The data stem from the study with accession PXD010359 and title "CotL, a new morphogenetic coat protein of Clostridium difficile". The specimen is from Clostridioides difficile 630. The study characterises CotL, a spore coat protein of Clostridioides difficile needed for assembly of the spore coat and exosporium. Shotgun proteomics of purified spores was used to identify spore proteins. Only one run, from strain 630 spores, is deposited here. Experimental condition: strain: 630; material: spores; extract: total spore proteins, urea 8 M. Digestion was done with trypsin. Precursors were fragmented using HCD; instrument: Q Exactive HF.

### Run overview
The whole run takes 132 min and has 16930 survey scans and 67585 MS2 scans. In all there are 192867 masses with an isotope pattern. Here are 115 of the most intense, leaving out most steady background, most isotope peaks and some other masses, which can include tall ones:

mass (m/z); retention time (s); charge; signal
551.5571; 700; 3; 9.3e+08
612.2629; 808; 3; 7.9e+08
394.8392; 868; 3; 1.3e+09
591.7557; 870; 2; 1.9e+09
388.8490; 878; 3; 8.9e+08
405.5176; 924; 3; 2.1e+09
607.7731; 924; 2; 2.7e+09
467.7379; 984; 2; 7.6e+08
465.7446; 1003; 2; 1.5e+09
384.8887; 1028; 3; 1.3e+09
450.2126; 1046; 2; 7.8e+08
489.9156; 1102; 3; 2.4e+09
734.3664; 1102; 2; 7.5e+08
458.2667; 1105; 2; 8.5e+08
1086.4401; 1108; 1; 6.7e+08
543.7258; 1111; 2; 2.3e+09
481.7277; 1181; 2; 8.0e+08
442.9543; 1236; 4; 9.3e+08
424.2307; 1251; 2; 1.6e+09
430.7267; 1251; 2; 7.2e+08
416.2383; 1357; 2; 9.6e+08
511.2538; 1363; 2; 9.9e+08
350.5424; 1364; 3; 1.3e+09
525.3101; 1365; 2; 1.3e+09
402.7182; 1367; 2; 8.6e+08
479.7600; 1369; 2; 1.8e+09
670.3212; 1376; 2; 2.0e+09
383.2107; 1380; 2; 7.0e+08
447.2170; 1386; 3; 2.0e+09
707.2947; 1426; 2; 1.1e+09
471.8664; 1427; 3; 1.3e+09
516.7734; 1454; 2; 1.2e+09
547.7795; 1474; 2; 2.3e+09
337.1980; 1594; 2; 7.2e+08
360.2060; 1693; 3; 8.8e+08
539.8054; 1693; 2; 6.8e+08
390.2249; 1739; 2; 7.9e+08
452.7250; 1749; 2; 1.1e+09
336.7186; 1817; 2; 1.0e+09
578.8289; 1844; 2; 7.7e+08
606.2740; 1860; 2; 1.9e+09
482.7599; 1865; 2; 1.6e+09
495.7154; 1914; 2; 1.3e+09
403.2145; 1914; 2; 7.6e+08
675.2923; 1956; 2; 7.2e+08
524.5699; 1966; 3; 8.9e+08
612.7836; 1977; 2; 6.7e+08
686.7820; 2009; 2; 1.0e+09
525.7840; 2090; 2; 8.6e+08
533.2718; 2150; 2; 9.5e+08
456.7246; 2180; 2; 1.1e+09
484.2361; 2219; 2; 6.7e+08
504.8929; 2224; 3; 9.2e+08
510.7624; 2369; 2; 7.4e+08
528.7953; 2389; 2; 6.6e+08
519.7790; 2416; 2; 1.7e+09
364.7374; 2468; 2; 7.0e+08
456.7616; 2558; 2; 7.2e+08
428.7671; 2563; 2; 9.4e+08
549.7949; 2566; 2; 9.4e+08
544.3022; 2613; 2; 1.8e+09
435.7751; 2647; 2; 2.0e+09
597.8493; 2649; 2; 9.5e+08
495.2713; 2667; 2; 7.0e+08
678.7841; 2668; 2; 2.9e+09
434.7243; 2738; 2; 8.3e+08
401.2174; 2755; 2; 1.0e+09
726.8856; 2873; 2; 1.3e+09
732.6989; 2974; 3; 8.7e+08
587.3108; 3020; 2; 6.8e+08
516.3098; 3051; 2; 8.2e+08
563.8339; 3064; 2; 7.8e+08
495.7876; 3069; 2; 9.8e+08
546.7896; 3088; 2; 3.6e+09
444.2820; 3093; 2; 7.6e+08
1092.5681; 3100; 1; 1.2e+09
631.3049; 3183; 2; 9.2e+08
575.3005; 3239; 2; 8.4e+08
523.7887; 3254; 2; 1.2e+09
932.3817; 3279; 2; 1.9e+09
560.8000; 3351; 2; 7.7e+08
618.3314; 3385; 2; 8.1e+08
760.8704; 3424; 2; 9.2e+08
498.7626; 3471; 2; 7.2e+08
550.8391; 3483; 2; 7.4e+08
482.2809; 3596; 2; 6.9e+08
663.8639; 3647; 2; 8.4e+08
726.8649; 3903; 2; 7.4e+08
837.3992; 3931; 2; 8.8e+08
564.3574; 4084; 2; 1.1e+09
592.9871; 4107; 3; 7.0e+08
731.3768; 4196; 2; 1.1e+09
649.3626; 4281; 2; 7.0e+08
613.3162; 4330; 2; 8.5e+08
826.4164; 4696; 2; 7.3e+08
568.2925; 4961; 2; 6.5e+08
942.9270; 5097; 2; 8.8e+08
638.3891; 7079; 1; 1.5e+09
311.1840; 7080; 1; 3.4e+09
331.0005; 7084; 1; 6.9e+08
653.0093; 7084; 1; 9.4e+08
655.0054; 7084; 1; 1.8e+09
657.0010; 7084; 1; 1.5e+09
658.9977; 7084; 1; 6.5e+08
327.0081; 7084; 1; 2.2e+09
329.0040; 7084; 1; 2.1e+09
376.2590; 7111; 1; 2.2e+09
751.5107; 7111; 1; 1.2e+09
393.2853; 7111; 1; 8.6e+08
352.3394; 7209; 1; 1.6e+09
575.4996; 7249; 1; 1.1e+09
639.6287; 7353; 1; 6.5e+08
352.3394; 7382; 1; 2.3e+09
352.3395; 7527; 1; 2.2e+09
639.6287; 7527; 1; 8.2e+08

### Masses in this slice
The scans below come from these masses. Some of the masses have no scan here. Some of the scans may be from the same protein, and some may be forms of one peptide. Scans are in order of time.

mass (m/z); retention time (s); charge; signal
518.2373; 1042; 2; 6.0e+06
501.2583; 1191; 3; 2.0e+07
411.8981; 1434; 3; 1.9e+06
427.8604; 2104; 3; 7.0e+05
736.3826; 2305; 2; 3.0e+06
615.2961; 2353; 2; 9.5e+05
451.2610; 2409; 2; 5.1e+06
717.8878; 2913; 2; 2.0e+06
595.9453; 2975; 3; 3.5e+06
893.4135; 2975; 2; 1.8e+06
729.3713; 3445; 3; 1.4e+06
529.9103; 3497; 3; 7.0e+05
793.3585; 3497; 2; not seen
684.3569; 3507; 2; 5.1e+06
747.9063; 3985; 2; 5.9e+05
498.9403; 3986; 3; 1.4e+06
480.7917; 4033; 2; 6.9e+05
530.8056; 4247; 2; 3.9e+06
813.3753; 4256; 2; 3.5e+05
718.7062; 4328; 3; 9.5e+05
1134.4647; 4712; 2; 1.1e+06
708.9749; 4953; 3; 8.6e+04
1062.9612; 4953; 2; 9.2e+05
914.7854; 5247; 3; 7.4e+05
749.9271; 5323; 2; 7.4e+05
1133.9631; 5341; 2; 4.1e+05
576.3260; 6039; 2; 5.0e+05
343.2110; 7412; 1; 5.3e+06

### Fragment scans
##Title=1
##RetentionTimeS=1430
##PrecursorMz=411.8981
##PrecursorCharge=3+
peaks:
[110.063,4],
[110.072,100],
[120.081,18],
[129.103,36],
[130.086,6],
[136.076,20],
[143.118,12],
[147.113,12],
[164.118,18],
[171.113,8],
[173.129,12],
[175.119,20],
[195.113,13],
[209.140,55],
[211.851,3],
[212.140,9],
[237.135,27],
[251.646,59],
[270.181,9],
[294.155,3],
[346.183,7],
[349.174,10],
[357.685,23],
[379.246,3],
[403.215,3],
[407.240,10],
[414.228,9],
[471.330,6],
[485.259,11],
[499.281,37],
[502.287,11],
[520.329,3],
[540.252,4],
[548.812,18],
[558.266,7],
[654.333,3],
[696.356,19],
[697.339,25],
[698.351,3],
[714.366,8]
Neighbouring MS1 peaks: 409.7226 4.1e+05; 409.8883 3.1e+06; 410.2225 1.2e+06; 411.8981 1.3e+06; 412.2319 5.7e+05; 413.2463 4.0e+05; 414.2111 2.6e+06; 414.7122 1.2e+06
Peak assignments: 110.072 = immonium H | 143.118 = internal GI-CO | 171.113 = internal GI | 175.119 = y1 | 209.140 = a2 | 237.135 = b2 | 251.646 = y4 2+ | 270.181 = internal VGI | 294.155 = b3 | 349.174 = y6-NH3 2+ | 357.685 = y6 2+ | 379.246 = a4 | 407.240 = b4 | 414.228 = y7 2+ | 485.259 = y4-NH3 | 499.281 = y9 2+ | 502.287 = y4 | 520.329 = b5 | 540.252 = internal PDGNR | 548.812 = y10 2+ | 696.356 = y6-H2O | 697.339 = y6-NH3 | 714.366 = y6
Plausible peptides:
1. HVGIIPDGNRR 0.99
Source protein: Undecaprenyl pyrophosphate synthetase (uppS1, Q183J8)

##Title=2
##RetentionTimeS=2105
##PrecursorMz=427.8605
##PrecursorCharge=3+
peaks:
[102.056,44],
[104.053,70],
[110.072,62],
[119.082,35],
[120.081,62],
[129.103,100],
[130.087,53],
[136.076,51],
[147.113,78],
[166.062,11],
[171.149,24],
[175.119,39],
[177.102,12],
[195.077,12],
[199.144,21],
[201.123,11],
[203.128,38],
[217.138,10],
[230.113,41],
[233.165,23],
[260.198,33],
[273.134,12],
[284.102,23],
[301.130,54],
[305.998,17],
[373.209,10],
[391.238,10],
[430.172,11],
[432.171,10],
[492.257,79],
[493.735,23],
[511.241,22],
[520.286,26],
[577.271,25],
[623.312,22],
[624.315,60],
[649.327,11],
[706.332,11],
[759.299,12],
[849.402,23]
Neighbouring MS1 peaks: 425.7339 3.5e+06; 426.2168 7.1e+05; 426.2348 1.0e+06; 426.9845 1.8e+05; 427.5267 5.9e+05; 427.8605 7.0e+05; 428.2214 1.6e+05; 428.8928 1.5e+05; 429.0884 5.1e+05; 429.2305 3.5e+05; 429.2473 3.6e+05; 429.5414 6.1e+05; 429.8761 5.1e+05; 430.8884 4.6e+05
Peak assignments: 102.056 = immonium E | 104.053 = immonium M | 110.072 = immonium H | 129.103 = y1-H2O | 130.087 = y1-NH3 | 136.076 = immonium Y | 147.113 = y1 | 260.198 = y2 | 391.238 = y3 | 430.172 = internal YHE | 432.171 = b3 | 493.735 = y8 2+ | 520.286 = y4 | 649.327 = y5 | 849.402 = y7
Plausible peptides:
1. MYHEAEEMLK at M+1 0.99
Source protein: Single-stranded-DNA-specific exonuclease RecJ (recJ, Q183I1)

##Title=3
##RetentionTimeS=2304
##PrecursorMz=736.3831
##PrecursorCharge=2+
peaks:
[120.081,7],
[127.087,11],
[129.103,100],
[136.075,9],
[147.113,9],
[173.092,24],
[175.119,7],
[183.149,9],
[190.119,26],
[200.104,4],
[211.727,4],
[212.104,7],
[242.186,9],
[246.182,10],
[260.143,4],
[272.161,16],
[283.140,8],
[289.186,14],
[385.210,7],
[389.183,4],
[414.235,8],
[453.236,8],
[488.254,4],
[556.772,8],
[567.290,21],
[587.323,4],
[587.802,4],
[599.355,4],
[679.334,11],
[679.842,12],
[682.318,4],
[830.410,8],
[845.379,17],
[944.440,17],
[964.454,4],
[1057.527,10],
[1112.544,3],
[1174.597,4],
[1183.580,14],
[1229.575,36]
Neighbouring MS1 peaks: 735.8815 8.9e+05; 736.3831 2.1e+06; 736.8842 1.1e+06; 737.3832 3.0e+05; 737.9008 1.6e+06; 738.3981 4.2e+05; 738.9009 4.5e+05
Peak assignments: 136.075 = immonium Y | 175.119 = y1 | 242.186 = b2 | 385.210 = internal GDIV | 414.235 = b4 | 567.290 = y4 | 679.334 = y11 2+ | 682.318 = y5 | 845.379 = y6 | 944.440 = y7 | 1057.527 = y8 | 1229.575 = y10
Plausible peptides:
1. IKGDIVYDTYQR at M+1 0.99
Source protein: DNA polymerase III PolC-type (polC, Q18BG8)

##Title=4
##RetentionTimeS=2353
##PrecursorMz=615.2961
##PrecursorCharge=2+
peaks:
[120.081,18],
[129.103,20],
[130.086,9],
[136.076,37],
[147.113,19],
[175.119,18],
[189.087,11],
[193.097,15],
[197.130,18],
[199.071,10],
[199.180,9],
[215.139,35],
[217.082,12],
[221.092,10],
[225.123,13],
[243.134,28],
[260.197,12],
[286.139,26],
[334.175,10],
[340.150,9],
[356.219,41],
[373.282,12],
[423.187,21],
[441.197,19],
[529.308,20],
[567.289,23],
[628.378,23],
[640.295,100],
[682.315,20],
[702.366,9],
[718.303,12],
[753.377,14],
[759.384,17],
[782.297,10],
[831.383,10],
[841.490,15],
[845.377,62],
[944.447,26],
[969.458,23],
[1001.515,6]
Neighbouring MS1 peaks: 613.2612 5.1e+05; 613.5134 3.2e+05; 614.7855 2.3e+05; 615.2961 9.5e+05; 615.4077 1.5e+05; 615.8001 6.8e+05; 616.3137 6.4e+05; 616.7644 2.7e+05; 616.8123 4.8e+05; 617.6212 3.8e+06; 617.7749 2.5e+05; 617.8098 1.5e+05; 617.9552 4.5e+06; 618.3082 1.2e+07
Peak assignments: 136.076 = immonium Y | 175.119 = y1 | 286.139 = b3 | 567.289 = y4 | 682.315 = y5 | 845.377 = y6 | 944.447 = y7
Plausible peptides:
1. GDIVYDTYQR 0.85
2. none of these 0.15
Source protein: DNA polymerase III PolC-type (polC, Q18BG8)
Likely interfering peptide: NNC(+57.02)NVVSLGPR, charge 2, m/z 615.30; its peaks: 529.308 = y5 | 628.378 = y6 | 841.490 = y8 | 1001.515 = y9

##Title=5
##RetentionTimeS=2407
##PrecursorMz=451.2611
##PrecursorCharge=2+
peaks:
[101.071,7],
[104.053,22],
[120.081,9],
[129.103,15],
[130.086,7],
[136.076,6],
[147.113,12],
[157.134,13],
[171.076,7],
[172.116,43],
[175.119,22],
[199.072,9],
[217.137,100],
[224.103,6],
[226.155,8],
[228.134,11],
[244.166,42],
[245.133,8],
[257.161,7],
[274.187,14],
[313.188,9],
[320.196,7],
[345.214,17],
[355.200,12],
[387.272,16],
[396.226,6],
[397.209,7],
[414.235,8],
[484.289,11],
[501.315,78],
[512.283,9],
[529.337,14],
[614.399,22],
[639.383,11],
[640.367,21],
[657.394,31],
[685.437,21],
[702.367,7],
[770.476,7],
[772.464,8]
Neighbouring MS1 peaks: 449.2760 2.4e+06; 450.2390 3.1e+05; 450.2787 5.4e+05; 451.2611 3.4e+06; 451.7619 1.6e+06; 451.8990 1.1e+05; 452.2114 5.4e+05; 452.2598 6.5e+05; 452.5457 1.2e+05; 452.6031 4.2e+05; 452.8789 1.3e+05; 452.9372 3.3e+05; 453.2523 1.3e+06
Peak assignments: 101.071 = immonium Q | 104.053 = immonium M | 129.103 = y1-H2O | 130.086 = y1-NH3 | 147.113 = y1 | 217.137 = a2 | 226.155 = y2-H2O | 244.166 = y2 | 245.133 = b2 | 313.188 = internal IQA | 320.196 = y6-H2O 2+ | 345.214 = y3 | 414.235 = internal QALT | 529.337 = y5 | 639.383 = y6-H2O | 640.367 = y6-NH3 | 657.394 = y6 | 770.476 = y7
Plausible peptides:
1. MIQALTPK 0.95
Source protein: Single-stranded-DNA-specific exonuclease RecJ (recJ, Q183I1)

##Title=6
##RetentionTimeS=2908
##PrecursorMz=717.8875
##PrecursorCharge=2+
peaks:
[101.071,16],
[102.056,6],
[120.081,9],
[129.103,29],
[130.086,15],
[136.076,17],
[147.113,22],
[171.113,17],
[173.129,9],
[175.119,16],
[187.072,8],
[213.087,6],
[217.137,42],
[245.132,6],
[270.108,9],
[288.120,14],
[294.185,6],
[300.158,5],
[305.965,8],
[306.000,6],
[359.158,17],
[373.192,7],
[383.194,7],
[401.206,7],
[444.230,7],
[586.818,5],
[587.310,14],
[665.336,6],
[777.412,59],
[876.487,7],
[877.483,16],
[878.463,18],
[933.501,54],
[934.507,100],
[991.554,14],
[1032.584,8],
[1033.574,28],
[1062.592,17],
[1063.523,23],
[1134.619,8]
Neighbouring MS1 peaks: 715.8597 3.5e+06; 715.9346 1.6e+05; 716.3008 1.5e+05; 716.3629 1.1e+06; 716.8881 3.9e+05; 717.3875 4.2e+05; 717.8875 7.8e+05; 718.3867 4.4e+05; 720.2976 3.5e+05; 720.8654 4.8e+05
Against scan 5, this peptide measures about 533.25 Da heavier. Shared peaks include that scan's b2 and y1. Moved by the same mass: that scan's y2 to 777.412 (y6 here), y3 to 878.463 (y7 here), y5 to 1062.592 (y9 here).
Peak assignments: 101.071 = immonium Q | 102.056 = immonium E | 120.081 = immonium F | 129.103 = y1-H2O | 130.086 = y1-NH3 | 147.113 = y1 | 217.137 = a2 | 245.132 = b2 | 294.185 = y2 | 373.192 = b3 | 444.230 = b4 | 586.818 = y10-H2O 2+ | 587.310 = y10-NH3 2+ | 777.412 = y6 | 878.463 = y7 | 991.554 = y8 | 1062.592 = y9
Plausible peptides:
1. MIQALTPKEEFK 0.98
Source protein: Single-stranded-DNA-specific exonuclease RecJ (recJ, Q183I1)
Likely interfering peptide: LGETVGVSESTVVR, charge 2, m/z 716.88; its peaks: 171.113 = b2 | 175.119 = y1 | 300.158 = b3 | 401.206 = b4 | 876.487 = y8 | 933.501 = y9

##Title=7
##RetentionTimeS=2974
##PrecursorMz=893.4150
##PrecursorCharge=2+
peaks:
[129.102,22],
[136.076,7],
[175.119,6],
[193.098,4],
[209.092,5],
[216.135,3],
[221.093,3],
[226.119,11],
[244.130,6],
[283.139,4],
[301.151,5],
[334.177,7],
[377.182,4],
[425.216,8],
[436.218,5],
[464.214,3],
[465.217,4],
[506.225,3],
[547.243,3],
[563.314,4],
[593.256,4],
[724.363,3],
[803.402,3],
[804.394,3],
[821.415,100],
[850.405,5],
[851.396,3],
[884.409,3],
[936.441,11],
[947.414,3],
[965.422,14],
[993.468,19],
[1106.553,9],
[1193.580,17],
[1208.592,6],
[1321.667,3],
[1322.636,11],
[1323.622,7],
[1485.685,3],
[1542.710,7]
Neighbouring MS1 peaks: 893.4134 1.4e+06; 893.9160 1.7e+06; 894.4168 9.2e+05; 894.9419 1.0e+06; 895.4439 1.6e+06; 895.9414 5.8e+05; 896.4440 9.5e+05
Peak assignments: 136.076 = immonium Y | 175.119 = y1 | 193.098 = internal GY-CO | 216.135 = a2 | 221.093 = internal GY | 226.119 = b2-H2O | 244.130 = b2 | 283.139 = b3-H2O | 301.151 = b3 | 425.216 = y3 | 436.218 = a4 | 464.214 = b4 | 593.256 = b5 | 724.363 = y6 | 803.402 = y7-H2O | 804.394 = y7-NH3 | 821.415 = y7 | 884.409 = parent-H2O 2+ | 936.441 = y8 | 947.414 = b9-H2O | 965.422 = b9 | 1106.553 = y10 | 1193.580 = y11 | 1485.685 = y13 | 1542.710 = y14
Plausible peptides:
1. DKGYESGIDPGLESYR 0.99
Source protein: Undecaprenyl pyrophosphate synthetase (uppS1, Q183J8)

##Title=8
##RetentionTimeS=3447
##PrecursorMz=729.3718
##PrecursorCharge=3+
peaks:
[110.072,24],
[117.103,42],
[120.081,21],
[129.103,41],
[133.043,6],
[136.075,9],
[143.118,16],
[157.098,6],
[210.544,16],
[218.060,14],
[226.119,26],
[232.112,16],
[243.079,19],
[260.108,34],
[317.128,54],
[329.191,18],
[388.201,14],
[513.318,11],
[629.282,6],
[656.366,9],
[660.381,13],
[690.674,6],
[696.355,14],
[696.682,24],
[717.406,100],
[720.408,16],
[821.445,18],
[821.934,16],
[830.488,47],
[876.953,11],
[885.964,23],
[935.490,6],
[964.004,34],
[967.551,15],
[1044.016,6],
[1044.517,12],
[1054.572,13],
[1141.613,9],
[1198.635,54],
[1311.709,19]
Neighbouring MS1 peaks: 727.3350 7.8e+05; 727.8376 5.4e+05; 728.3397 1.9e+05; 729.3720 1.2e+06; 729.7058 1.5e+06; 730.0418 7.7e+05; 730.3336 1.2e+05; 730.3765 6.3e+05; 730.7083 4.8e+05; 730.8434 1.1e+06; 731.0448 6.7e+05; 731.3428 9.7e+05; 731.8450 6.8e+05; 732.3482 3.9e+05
Peak assignments: 110.072 = immonium H | 120.081 = immonium F | 129.103 = internal GV-CO | 133.043 = immonium C(cam) | 157.098 = internal GV | 218.060 = internal C(+57.02)G | 232.112 = a2 | 260.108 = b2 | 317.128 = b3 | 329.191 = y3 | 513.318 = y5 | 656.366 = y13 2+ | 660.381 = y6 | 717.406 = y7 | 720.408 = y14 2+ | 821.445 = y16 2+ | 830.488 = y8 | 876.953 = y17-H2O 2+ | 885.964 = y17 2+ | 935.490 = y18 2+ | 964.004 = y19 2+ | 967.551 = y9 | 1044.016 = y20 2+ | 1044.517 = y20 2+ isotope | 1054.572 = y10 | 1141.613 = y11 | 1198.635 = y12 | 1311.709 = y13
Plausible peptides:
1. VC(+57.02)GVESDKIGSSHIGFAIGPR 0.99
Source protein: Single-stranded-DNA-specific exonuclease RecJ (recJ, Q183I1)

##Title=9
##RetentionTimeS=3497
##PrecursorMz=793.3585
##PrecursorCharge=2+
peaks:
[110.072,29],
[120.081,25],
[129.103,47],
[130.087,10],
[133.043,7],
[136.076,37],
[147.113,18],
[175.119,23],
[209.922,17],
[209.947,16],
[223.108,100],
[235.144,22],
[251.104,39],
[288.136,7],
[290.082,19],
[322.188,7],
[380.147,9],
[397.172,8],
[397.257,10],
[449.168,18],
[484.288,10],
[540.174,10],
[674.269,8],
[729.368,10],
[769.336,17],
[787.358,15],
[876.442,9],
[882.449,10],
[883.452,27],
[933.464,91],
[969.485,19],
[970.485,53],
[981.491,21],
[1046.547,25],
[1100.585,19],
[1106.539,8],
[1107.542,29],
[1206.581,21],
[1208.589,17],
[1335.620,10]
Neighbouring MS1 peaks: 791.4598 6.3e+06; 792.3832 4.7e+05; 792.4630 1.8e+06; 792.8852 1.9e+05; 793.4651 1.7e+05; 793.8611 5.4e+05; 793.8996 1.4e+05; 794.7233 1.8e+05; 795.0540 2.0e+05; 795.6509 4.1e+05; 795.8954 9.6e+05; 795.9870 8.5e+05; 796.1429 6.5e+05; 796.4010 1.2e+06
Peak assignments: 110.072 = immonium H | 120.081 = immonium F | 129.103 = y1-H2O | 130.087 = y1-NH3 | 133.043 = immonium C(cam) | 136.076 = immonium Y | 147.113 = y1 | 223.108 = a2 | 251.104 = b2 | 290.082 = internal EC(+57.02) | 380.147 = b3 | 397.257 = y3 | 484.288 = y4 | 540.174 = b4 | 729.368 = y6 | 876.442 = y7 | 933.464 = y8 | 1046.547 = y9 | 1206.581 = y10 | 1335.620 = y11
Plausible peptides:
1. SYEC(+57.02)IGFNMSHLK 0.99
Source protein: Single-stranded-DNA-specific exonuclease RecJ (recJ, Q183I1)

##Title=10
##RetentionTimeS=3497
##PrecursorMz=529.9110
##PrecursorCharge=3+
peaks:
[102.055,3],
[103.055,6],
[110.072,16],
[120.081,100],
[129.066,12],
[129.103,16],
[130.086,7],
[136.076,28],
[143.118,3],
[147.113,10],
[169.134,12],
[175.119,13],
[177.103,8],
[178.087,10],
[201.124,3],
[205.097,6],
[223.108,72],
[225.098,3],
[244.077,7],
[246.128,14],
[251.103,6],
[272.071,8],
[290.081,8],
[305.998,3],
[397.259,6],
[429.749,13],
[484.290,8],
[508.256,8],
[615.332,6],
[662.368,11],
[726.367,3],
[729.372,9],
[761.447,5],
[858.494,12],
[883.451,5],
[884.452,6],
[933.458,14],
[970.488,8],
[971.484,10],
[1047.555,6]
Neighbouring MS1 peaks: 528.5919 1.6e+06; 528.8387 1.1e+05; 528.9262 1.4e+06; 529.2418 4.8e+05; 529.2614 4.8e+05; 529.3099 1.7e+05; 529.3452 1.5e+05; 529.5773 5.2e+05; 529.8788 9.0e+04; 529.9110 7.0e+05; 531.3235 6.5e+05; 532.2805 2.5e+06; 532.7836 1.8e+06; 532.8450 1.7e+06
Peak assignments: 102.055 = immonium E | 110.072 = immonium H | 120.081 = immonium F | 129.103 = y1-H2O | 130.086 = y1-NH3 | 136.076 = immonium Y | 147.113 = y1 | 177.103 = internal GF-CO | 205.097 = internal GF | 223.108 = a2 | 225.098 = internal SH | 251.103 = b2 | 272.071 = internal EC(+57.02)-H2O | 290.081 = internal EC(+57.02) | 397.259 = y3 | 484.290 = y4 | 615.332 = y5 | 729.372 = y6 | 933.458 = y8
Plausible peptides:
1. SYEC(+57.02)IGFNMSHLK at M+2 0.99
Source protein: Single-stranded-DNA-specific exonuclease RecJ (recJ, Q183I1)

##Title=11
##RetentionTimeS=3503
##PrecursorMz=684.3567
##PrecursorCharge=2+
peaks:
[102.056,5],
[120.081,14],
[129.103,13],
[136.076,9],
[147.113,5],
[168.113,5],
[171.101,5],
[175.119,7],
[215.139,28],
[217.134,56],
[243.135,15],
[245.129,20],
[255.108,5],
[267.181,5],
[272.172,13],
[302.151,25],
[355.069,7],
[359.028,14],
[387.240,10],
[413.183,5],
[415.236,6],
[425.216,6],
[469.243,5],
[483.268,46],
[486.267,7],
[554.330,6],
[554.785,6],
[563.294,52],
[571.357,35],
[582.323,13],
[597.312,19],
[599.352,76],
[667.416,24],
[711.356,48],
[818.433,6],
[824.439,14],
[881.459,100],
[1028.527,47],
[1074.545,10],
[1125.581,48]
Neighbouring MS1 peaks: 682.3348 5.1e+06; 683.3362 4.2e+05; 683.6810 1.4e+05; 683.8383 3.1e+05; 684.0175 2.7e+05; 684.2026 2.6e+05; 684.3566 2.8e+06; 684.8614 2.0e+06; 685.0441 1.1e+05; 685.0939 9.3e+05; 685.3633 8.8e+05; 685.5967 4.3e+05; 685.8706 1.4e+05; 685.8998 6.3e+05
Peak assignments: 102.056 = immonium E | 120.081 = immonium F | 175.119 = y1 | 215.139 = a2 | 217.134 = internal PF-CO | 243.135 = b2 | 245.129 = internal PF | 272.172 = y2 | 302.151 = internal PFG | 415.236 = internal PFGL | 469.243 = b4-H2O | 483.268 = y4 | 554.785 = y10-NH3 2+ | 563.294 = y10 2+ | 597.312 = y5 | 711.356 = y6 | 824.439 = y7 | 881.459 = y8 | 1028.527 = y9 | 1125.581 = y10
Plausible peptides:
1. LEPFGLNNPNPR 0.99
Source protein: Single-stranded-DNA-specific exonuclease RecJ (recJ, Q183I1)

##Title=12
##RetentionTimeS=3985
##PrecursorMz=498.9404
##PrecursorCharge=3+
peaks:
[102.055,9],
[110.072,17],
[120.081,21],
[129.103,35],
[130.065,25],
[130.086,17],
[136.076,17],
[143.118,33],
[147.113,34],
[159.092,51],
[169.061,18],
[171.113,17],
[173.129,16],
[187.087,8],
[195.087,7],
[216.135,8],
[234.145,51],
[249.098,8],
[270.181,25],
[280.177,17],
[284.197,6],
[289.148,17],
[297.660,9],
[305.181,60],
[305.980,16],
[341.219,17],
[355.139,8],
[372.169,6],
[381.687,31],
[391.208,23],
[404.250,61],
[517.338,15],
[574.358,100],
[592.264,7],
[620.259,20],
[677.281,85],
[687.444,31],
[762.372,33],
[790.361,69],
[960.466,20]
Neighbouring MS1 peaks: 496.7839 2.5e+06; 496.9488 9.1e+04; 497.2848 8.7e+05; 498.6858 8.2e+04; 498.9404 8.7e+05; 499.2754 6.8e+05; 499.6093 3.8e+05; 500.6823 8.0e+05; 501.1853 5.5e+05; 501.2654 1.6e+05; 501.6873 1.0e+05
Peak assignments: 102.055 = a1 | 110.072 = immonium H | 129.103 = y1-H2O | 130.086 = y1-NH3 | 143.118 = internal GI-CO | 147.113 = y1 | 159.092 = immonium W | 169.061 = b2-H2O | 171.113 = internal GI | 195.087 = internal HG | 216.135 = y2-H2O | 234.145 = y2 | 270.181 = internal GIV | 284.197 = internal GII | 305.181 = y3 | 341.219 = internal GIIG | 355.139 = b3-H2O | 372.169 = internal GWQ | 404.250 = y4 | 517.338 = y5 | 574.358 = y6 | 620.259 = b5-H2O | 677.281 = b6-H2O | 687.444 = y7 | 790.361 = b7-H2O | 960.466 = b9-H2O
Plausible peptides:
1. EGWQHGIIGIVASK 0.99
Source protein: Single-stranded-DNA-specific exonuclease RecJ (recJ, Q183I1)

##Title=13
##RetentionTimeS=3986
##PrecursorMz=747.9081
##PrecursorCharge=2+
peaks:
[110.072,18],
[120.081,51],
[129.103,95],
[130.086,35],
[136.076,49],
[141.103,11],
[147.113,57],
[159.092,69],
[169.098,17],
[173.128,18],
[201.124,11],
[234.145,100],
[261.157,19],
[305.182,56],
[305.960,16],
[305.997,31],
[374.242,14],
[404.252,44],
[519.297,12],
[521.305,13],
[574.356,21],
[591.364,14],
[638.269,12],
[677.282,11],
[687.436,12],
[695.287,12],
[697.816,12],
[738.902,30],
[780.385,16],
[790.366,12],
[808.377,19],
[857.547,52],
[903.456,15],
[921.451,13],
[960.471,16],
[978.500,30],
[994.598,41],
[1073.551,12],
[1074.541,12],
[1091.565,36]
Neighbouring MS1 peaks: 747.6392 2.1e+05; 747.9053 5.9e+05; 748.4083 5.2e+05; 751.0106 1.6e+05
The same neutral mass as scan 12, at another charge and at about the same time. Shared peaks include scan 12's y1, y2, y3, y4, y6 and y7.
Peak assignments: 110.072 = immonium H | 129.103 = y1-H2O | 130.086 = y1-NH3 | 147.113 = y1 | 159.092 = immonium W | 234.145 = y2 | 305.182 = y3 | 404.252 = y4 | 574.356 = y6 | 638.269 = b5 | 677.282 = b6-H2O | 687.436 = y7 | 695.287 = b6 | 738.902 = parent-H2O 2+ | 780.385 = a7 | 790.366 = b7-H2O | 808.377 = b7 | 857.547 = y9 | 903.456 = b8-H2O | 921.451 = b8 | 960.471 = b9-H2O | 994.598 = y10 | 1073.551 = b10-H2O | 1074.541 = b10-NH3 | 1091.565 = b10
Plausible peptides:
1. EGWQHGIIGIVASK 0.99
Source protein: Single-stranded-DNA-specific exonuclease RecJ (recJ, Q183I1)

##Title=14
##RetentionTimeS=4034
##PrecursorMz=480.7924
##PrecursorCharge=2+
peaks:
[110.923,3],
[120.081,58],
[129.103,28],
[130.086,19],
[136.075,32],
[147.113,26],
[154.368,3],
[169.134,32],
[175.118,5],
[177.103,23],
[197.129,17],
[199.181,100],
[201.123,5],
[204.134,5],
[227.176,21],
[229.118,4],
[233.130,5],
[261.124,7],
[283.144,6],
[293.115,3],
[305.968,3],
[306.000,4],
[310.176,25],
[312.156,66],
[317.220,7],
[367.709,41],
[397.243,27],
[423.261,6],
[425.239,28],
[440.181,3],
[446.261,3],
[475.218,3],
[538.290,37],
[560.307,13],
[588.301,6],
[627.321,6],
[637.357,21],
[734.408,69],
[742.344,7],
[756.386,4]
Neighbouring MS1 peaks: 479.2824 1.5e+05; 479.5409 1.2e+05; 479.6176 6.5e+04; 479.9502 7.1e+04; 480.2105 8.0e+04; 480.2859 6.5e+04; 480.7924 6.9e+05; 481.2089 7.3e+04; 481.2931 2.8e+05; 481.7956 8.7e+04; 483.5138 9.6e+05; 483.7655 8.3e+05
Peak assignments: 129.103 = y1-H2O | 130.086 = y1-NH3 | 136.075 = immonium Y | 147.113 = y1 | 169.134 = internal PV-CO | 197.129 = internal PV | 199.181 = a2 | 201.123 = internal DI-CO | 227.176 = b2 | 229.118 = internal DI | 310.176 = y2 | 312.156 = internal PVD | 367.709 = y6 2+ | 423.261 = y3 | 425.239 = internal LPVD | 538.290 = y4 | 588.301 = internal PVDIY | 637.357 = y5 | 734.408 = y6
Plausible peptides:
1. LLPVDIYK 0.99
Source protein: DNA polymerase III PolC-type (polC, Q18BG8)

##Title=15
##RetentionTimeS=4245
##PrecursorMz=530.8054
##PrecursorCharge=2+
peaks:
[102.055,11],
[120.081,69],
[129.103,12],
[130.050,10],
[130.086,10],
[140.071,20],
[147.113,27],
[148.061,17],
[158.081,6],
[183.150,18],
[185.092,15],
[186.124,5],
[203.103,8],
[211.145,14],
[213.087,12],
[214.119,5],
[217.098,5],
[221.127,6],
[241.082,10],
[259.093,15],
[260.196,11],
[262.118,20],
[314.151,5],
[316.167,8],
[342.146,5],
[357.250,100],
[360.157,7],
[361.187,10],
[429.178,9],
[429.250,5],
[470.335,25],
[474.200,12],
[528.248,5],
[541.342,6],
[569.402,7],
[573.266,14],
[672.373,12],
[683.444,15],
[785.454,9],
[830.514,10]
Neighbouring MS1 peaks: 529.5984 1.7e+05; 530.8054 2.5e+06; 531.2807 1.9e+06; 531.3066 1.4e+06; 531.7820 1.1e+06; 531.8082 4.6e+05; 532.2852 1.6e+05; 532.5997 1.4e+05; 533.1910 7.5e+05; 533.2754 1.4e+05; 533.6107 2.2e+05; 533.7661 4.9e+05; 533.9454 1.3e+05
Peak assignments: 102.055 = a1 | 120.081 = immonium F | 129.103 = y1-H2O | 130.086 = y1-NH3 | 147.113 = y1 | 183.150 = internal IP-CO | 186.124 = internal NV-CO | 203.103 = a2 | 211.145 = internal IP | 213.087 = b2-H2O | 214.119 = internal NV | 260.196 = y2 | 262.118 = internal FN | 357.250 = y3 | 360.157 = b3-H2O | 361.187 = internal FNV | 470.335 = y4 | 474.200 = b4-H2O | 569.402 = y5 | 573.266 = b5-H2O | 683.444 = y6 | 830.514 = y7
Plausible peptides:
1. ETFNVIPLK 0.99
Source protein: Single-stranded-DNA-specific exonuclease RecJ (recJ, Q183I1)

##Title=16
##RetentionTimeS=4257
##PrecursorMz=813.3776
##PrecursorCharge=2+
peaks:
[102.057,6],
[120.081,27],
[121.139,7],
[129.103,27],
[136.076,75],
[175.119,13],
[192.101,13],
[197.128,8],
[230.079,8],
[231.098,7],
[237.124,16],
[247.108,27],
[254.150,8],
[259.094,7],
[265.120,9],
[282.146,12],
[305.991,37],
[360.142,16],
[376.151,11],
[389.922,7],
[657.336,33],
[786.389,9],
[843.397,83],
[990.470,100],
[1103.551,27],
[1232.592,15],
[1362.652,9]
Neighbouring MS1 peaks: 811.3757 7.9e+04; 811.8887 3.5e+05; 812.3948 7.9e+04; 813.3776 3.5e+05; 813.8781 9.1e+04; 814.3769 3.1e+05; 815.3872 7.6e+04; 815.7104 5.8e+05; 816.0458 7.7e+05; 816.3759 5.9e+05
Peak assignments: 102.057 = immonium E | 120.081 = immonium F | 136.076 = immonium Y | 175.119 = y1 | 231.098 = internal TE | 237.124 = a2 | 247.108 = b2-H2O | 259.094 = internal EE | 265.120 = b2 | 360.142 = internal TEE | 376.151 = b3-H2O | 657.336 = y5 | 786.389 = y6 | 843.397 = y7 | 990.470 = y8 | 1103.551 = y9 | 1232.592 = y10
Plausible peptides:
1. YTEELFGEGYVYR 0.99
Source protein: DNA polymerase III PolC-type (polC, Q18BG8)

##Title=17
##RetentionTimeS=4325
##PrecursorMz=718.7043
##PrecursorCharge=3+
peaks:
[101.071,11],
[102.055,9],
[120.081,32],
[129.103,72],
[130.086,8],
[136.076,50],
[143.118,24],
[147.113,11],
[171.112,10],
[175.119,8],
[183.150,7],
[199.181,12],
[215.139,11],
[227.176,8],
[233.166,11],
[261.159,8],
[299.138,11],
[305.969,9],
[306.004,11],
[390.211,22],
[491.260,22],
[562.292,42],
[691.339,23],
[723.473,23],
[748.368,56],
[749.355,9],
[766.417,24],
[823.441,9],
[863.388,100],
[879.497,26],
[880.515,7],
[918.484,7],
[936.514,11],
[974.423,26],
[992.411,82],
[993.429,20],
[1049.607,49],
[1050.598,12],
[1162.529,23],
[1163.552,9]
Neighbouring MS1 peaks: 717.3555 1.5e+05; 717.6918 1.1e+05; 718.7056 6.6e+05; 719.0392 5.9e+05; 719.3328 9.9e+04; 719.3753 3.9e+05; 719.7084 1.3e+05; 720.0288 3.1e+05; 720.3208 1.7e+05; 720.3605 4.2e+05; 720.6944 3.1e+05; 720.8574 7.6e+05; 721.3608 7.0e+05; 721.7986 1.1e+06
Peak assignments: 102.055 = immonium E | 136.076 = immonium Y | 143.118 = internal LG-CO | 171.112 = internal LG | 175.119 = y1 | 199.181 = internal IL-CO | 215.139 = internal TI | 227.176 = internal IL | 299.138 = a2 | 390.211 = y4 | 491.260 = y5 | 562.292 = y6 | 691.339 = y7 | 748.368 = y8 | 766.417 = b6 | 823.441 = b15-H2O 2+ | 863.388 = y9 | 879.497 = b7 | 974.423 = y10-H2O | 1049.607 = b9 | 1162.529 = y12
Plausible peptides:
1. YYKPTILLGIEN(+0.98)GEATGSAR 0.99
Source protein: Single-stranded-DNA-specific exonuclease RecJ (recJ, Q183I1)

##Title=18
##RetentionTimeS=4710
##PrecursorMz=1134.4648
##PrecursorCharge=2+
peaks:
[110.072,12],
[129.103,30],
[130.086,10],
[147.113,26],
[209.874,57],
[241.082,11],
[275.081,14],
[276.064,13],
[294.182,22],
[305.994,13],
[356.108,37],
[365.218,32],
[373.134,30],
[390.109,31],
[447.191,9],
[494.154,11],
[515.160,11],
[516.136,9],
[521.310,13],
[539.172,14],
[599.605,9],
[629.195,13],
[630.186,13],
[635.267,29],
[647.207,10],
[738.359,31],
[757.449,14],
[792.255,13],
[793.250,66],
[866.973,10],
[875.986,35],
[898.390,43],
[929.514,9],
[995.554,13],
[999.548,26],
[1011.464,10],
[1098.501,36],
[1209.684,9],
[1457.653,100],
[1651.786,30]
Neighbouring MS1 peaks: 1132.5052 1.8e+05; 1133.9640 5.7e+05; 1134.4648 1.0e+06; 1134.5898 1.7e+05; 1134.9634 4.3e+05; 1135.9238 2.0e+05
Peak assignments: 129.103 = y1-H2O | 130.086 = y1-NH3 | 147.113 = y1 | 241.082 = b2-NH3 | 275.081 = internal C(+57.02)N | 276.064 = internal DC(+57.02) | 294.182 = y2 | 356.108 = b3-NH3 | 365.218 = y3 | 373.134 = b3 | 390.109 = internal DC(+57.02)N | 515.160 = b4-H2O | 516.136 = b4-NH3 | 521.310 = y5 | 629.195 = b5-H2O | 630.186 = b5-NH3 | 647.207 = b5 | 738.359 = y7 | 792.255 = b6-H2O | 793.250 = b6-NH3 | 898.390 = y8 | 1011.464 = y9 | 1098.501 = y10 | 1457.653 = y13
Plausible peptides:
1. QEDC(+57.02)NYPFDSLC(+57.02)GC(+57.02)GVAFK at M+1 0.99
Source protein: Single-stranded-DNA-specific exonuclease RecJ (recJ, Q183I1)

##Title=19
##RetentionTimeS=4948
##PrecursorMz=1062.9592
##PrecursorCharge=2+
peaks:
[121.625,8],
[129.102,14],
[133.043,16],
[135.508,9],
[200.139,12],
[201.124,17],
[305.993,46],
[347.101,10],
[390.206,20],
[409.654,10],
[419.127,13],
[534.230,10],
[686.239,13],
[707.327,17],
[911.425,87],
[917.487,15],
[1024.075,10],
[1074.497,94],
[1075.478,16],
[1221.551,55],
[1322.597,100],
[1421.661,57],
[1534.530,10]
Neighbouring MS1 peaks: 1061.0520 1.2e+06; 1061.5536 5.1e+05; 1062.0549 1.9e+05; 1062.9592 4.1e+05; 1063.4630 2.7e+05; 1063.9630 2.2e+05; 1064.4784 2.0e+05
Peak assignments: 133.043 = immonium C(cam) | 201.124 = a2 | 347.101 = internal GC(+57.02)E | 390.206 = y3 | 686.239 = b6-H2O | 707.327 = y6 | 911.425 = y8 | 1074.497 = y9 | 1221.551 = y10 | 1322.597 = y11 | 1421.661 = y12
Plausible peptides:
1. DLGC(+57.02)EEVTFYGFTTDNTR 0.90
Source protein: Undecaprenyl pyrophosphate synthetase (uppS1, Q183J8)

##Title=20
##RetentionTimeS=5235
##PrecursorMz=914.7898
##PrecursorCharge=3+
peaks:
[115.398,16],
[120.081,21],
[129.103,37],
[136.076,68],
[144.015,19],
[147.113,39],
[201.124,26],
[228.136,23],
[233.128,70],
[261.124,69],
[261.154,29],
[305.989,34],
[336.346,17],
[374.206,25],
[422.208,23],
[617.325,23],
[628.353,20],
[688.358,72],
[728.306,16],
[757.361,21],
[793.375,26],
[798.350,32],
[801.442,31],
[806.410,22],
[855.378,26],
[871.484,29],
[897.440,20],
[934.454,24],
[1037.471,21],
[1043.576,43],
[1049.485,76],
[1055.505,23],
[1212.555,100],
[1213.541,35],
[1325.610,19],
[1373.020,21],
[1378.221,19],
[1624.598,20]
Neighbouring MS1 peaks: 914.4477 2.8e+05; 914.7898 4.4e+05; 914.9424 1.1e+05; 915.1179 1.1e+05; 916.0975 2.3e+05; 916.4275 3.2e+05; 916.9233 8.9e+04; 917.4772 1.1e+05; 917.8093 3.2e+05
Peak assignments: 120.081 = immonium F | 129.103 = y1-H2O | 147.113 = y1 | 261.154 = y2 | 617.325 = y5 | 688.358 = y6 | 798.350 = b8 | 801.442 = y7 | 855.378 = b9 | 1037.471 = b11-H2O | 1043.576 = y9 | 1055.505 = b11
Plausible peptides:
1. FGGHEQAAGLSLDSDNVEILANEINK at M+1 0.90
Source protein: Single-stranded-DNA-specific exonuclease RecJ (recJ, Q183I1)

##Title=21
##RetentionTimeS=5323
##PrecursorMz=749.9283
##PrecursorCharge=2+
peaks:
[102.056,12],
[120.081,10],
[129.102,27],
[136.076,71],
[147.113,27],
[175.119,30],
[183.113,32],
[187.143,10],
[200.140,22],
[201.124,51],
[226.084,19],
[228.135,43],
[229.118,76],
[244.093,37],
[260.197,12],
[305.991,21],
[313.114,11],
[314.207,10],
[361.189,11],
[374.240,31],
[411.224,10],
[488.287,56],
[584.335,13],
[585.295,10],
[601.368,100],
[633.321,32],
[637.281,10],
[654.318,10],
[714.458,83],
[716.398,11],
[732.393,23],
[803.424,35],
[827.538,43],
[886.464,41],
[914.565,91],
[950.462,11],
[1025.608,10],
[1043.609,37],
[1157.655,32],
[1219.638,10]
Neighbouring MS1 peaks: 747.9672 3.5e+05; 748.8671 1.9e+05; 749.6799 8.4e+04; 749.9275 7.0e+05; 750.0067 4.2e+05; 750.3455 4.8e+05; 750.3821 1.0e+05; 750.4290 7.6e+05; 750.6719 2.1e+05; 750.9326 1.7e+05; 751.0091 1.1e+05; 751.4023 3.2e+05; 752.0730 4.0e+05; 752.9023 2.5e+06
Peak assignments: 102.056 = immonium E | 129.102 = y1-H2O | 147.113 = y1 | 200.140 = internal LN-CO | 201.124 = a2 | 226.084 = internal NE-H2O | 228.135 = internal LN | 229.118 = b2 | 244.093 = internal NE | 260.197 = y2 | 314.207 = a3 | 374.240 = y3 | 488.287 = y4 | 584.335 = y5-NH3 | 585.295 = b5 | 601.368 = y5 | 654.318 = b6-H2O | 714.458 = y6 | 827.538 = y7 | 914.565 = y8 | 1025.608 = y9-H2O | 1043.609 = y9 | 1157.655 = y10
Plausible peptides:
1. LDLNESLILNNLK 0.99
Source protein: Single-stranded-DNA-specific exonuclease RecJ (recJ, Q183I1)

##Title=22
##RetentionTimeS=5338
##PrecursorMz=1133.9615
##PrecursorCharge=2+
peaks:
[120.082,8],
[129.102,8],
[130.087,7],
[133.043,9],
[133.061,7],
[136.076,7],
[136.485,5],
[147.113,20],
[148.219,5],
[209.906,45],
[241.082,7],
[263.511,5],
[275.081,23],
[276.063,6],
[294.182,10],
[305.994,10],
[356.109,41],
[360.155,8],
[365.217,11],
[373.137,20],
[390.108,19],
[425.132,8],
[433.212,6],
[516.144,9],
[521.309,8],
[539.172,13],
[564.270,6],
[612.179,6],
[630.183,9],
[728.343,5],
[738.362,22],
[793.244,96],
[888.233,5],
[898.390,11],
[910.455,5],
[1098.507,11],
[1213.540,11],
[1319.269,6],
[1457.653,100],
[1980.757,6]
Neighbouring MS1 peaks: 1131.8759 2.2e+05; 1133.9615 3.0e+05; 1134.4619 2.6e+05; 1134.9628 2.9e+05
Peak assignments: 120.082 = immonium F | 129.102 = y1-H2O | 130.087 = y1-NH3 | 133.043 = immonium C(cam) | 136.076 = immonium Y | 147.113 = y1 | 241.082 = b2-NH3 | 275.081 = internal C(+57.02)N | 276.063 = internal DC(+57.02) | 294.182 = y2 | 356.109 = b3-NH3 | 360.155 = internal PFD | 365.217 = y3 | 373.137 = b3 | 390.108 = internal DC(+57.02)N | 516.144 = b4-NH3 | 521.309 = y5 | 630.183 = b5-NH3 | 738.362 = y7 | 793.244 = b6-NH3 | 898.390 = y8 | 1098.507 = y10 | 1213.540 = y11 | 1457.653 = y13
Plausible peptides:
1. QEDC(+57.02)NYPFDSLC(+57.02)GC(+57.02)GVAFK 0.99
Source protein: Single-stranded-DNA-specific exonuclease RecJ (recJ, Q183I1)

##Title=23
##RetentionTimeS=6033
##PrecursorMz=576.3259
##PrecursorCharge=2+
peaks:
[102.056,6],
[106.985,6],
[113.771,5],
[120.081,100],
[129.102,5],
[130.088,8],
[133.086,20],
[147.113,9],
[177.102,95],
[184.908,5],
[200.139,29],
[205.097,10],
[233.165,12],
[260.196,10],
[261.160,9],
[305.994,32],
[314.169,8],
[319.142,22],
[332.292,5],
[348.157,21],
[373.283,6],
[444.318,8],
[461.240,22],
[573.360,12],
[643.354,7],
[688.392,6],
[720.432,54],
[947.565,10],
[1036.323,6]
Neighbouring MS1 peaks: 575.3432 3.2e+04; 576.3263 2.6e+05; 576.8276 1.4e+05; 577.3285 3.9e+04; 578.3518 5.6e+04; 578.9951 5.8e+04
Peak assignments: 102.056 = immonium E | 120.081 = immonium F | 129.102 = y1-H2O | 130.088 = y1-NH3 | 147.113 = y1 | 177.102 = a2 | 205.097 = b2 | 233.165 = internal IF-CO | 260.196 = y2 | 261.160 = internal IF | 314.169 = internal EAL | 319.142 = b3 | 348.157 = internal FEA | 373.283 = y3 | 444.318 = y4 | 461.240 = internal IFEA | 573.360 = y5 | 720.432 = y6 | 947.565 = y8
Plausible peptides:
1. GFNIFEALIK 0.99
Source protein: Single-stranded-DNA-specific exonuclease RecJ (recJ, Q183I1)

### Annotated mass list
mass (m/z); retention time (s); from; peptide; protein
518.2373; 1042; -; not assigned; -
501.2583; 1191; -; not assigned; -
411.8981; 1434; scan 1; HVGIIPDGNRR; uppS1
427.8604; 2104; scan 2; MYHEAEEMLK at M+1; recJ
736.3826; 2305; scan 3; IKGDIVYDTYQR at M+1; polC
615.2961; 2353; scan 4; GDIVYDTYQR; polC
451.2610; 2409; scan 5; MIQALTPK; recJ
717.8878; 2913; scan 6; MIQALTPKEEFK; recJ
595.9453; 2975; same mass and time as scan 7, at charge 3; DKGYESGIDPGLESYR; uppS1
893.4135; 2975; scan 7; DKGYESGIDPGLESYR; uppS1
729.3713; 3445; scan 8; VC(+57.02)GVESDKIGSSHIGFAIGPR; recJ
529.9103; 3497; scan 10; SYEC(+57.02)IGFNMSHLK at M+2; recJ
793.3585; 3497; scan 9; SYEC(+57.02)IGFNMSHLK; recJ
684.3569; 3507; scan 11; LEPFGLNNPNPR; recJ
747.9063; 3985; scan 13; EGWQHGIIGIVASK; recJ
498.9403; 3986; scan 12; EGWQHGIIGIVASK; recJ
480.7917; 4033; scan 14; LLPVDIYK; polC
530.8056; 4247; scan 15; ETFNVIPLK; recJ
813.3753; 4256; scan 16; YTEELFGEGYVYR; polC
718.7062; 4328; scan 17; YYKPTILLGIEN(+0.98)GEATGSAR; recJ
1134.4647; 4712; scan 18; QEDC(+57.02)NYPFDSLC(+57.02)GC(+57.02)GVAFK at M+1; recJ
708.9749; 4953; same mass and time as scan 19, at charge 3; DLGC(+57.02)EEVTFYGFTTDNTR; uppS1
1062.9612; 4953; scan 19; DLGC(+57.02)EEVTFYGFTTDNTR; uppS1
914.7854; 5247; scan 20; FGGHEQAAGLSLDSDNVEILANEINK at M+1; recJ
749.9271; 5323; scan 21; LDLNESLILNNLK; recJ
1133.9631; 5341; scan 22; QEDC(+57.02)NYPFDSLC(+57.02)GC(+57.02)GVAFK; recJ
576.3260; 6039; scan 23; GFNIFEALIK; recJ
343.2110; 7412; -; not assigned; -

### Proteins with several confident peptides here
- Scans 1, 7 and 19: 3 peptides of Undecaprenyl pyrophosphate synthetase (uppS1, Q183J8). These scans cover residues 6-16, 26-41 and 45-62 of its 214 residues.
- Scans 2, 5, 6, 8, 9, 10, 11, 12, 13, 15, 17, 18, 20, 21, 22 and 23: 13 peptides of Single-stranded-DNA-specific exonuclease RecJ (recJ, Q183I1). These scans cover residues 183-213, 263-283, 329-338, 354-367, 372-391, 395-404, 412-437, 474-485, 515-527, 749-757 and 794-806 of its 816 residues.
- Scans 3, 4, 14 and 16: 4 peptides of DNA polymerase III PolC-type (polC, Q18BG8). These scans cover residues 296-307, 976-988 and 1346-1353 of its 1432 residues.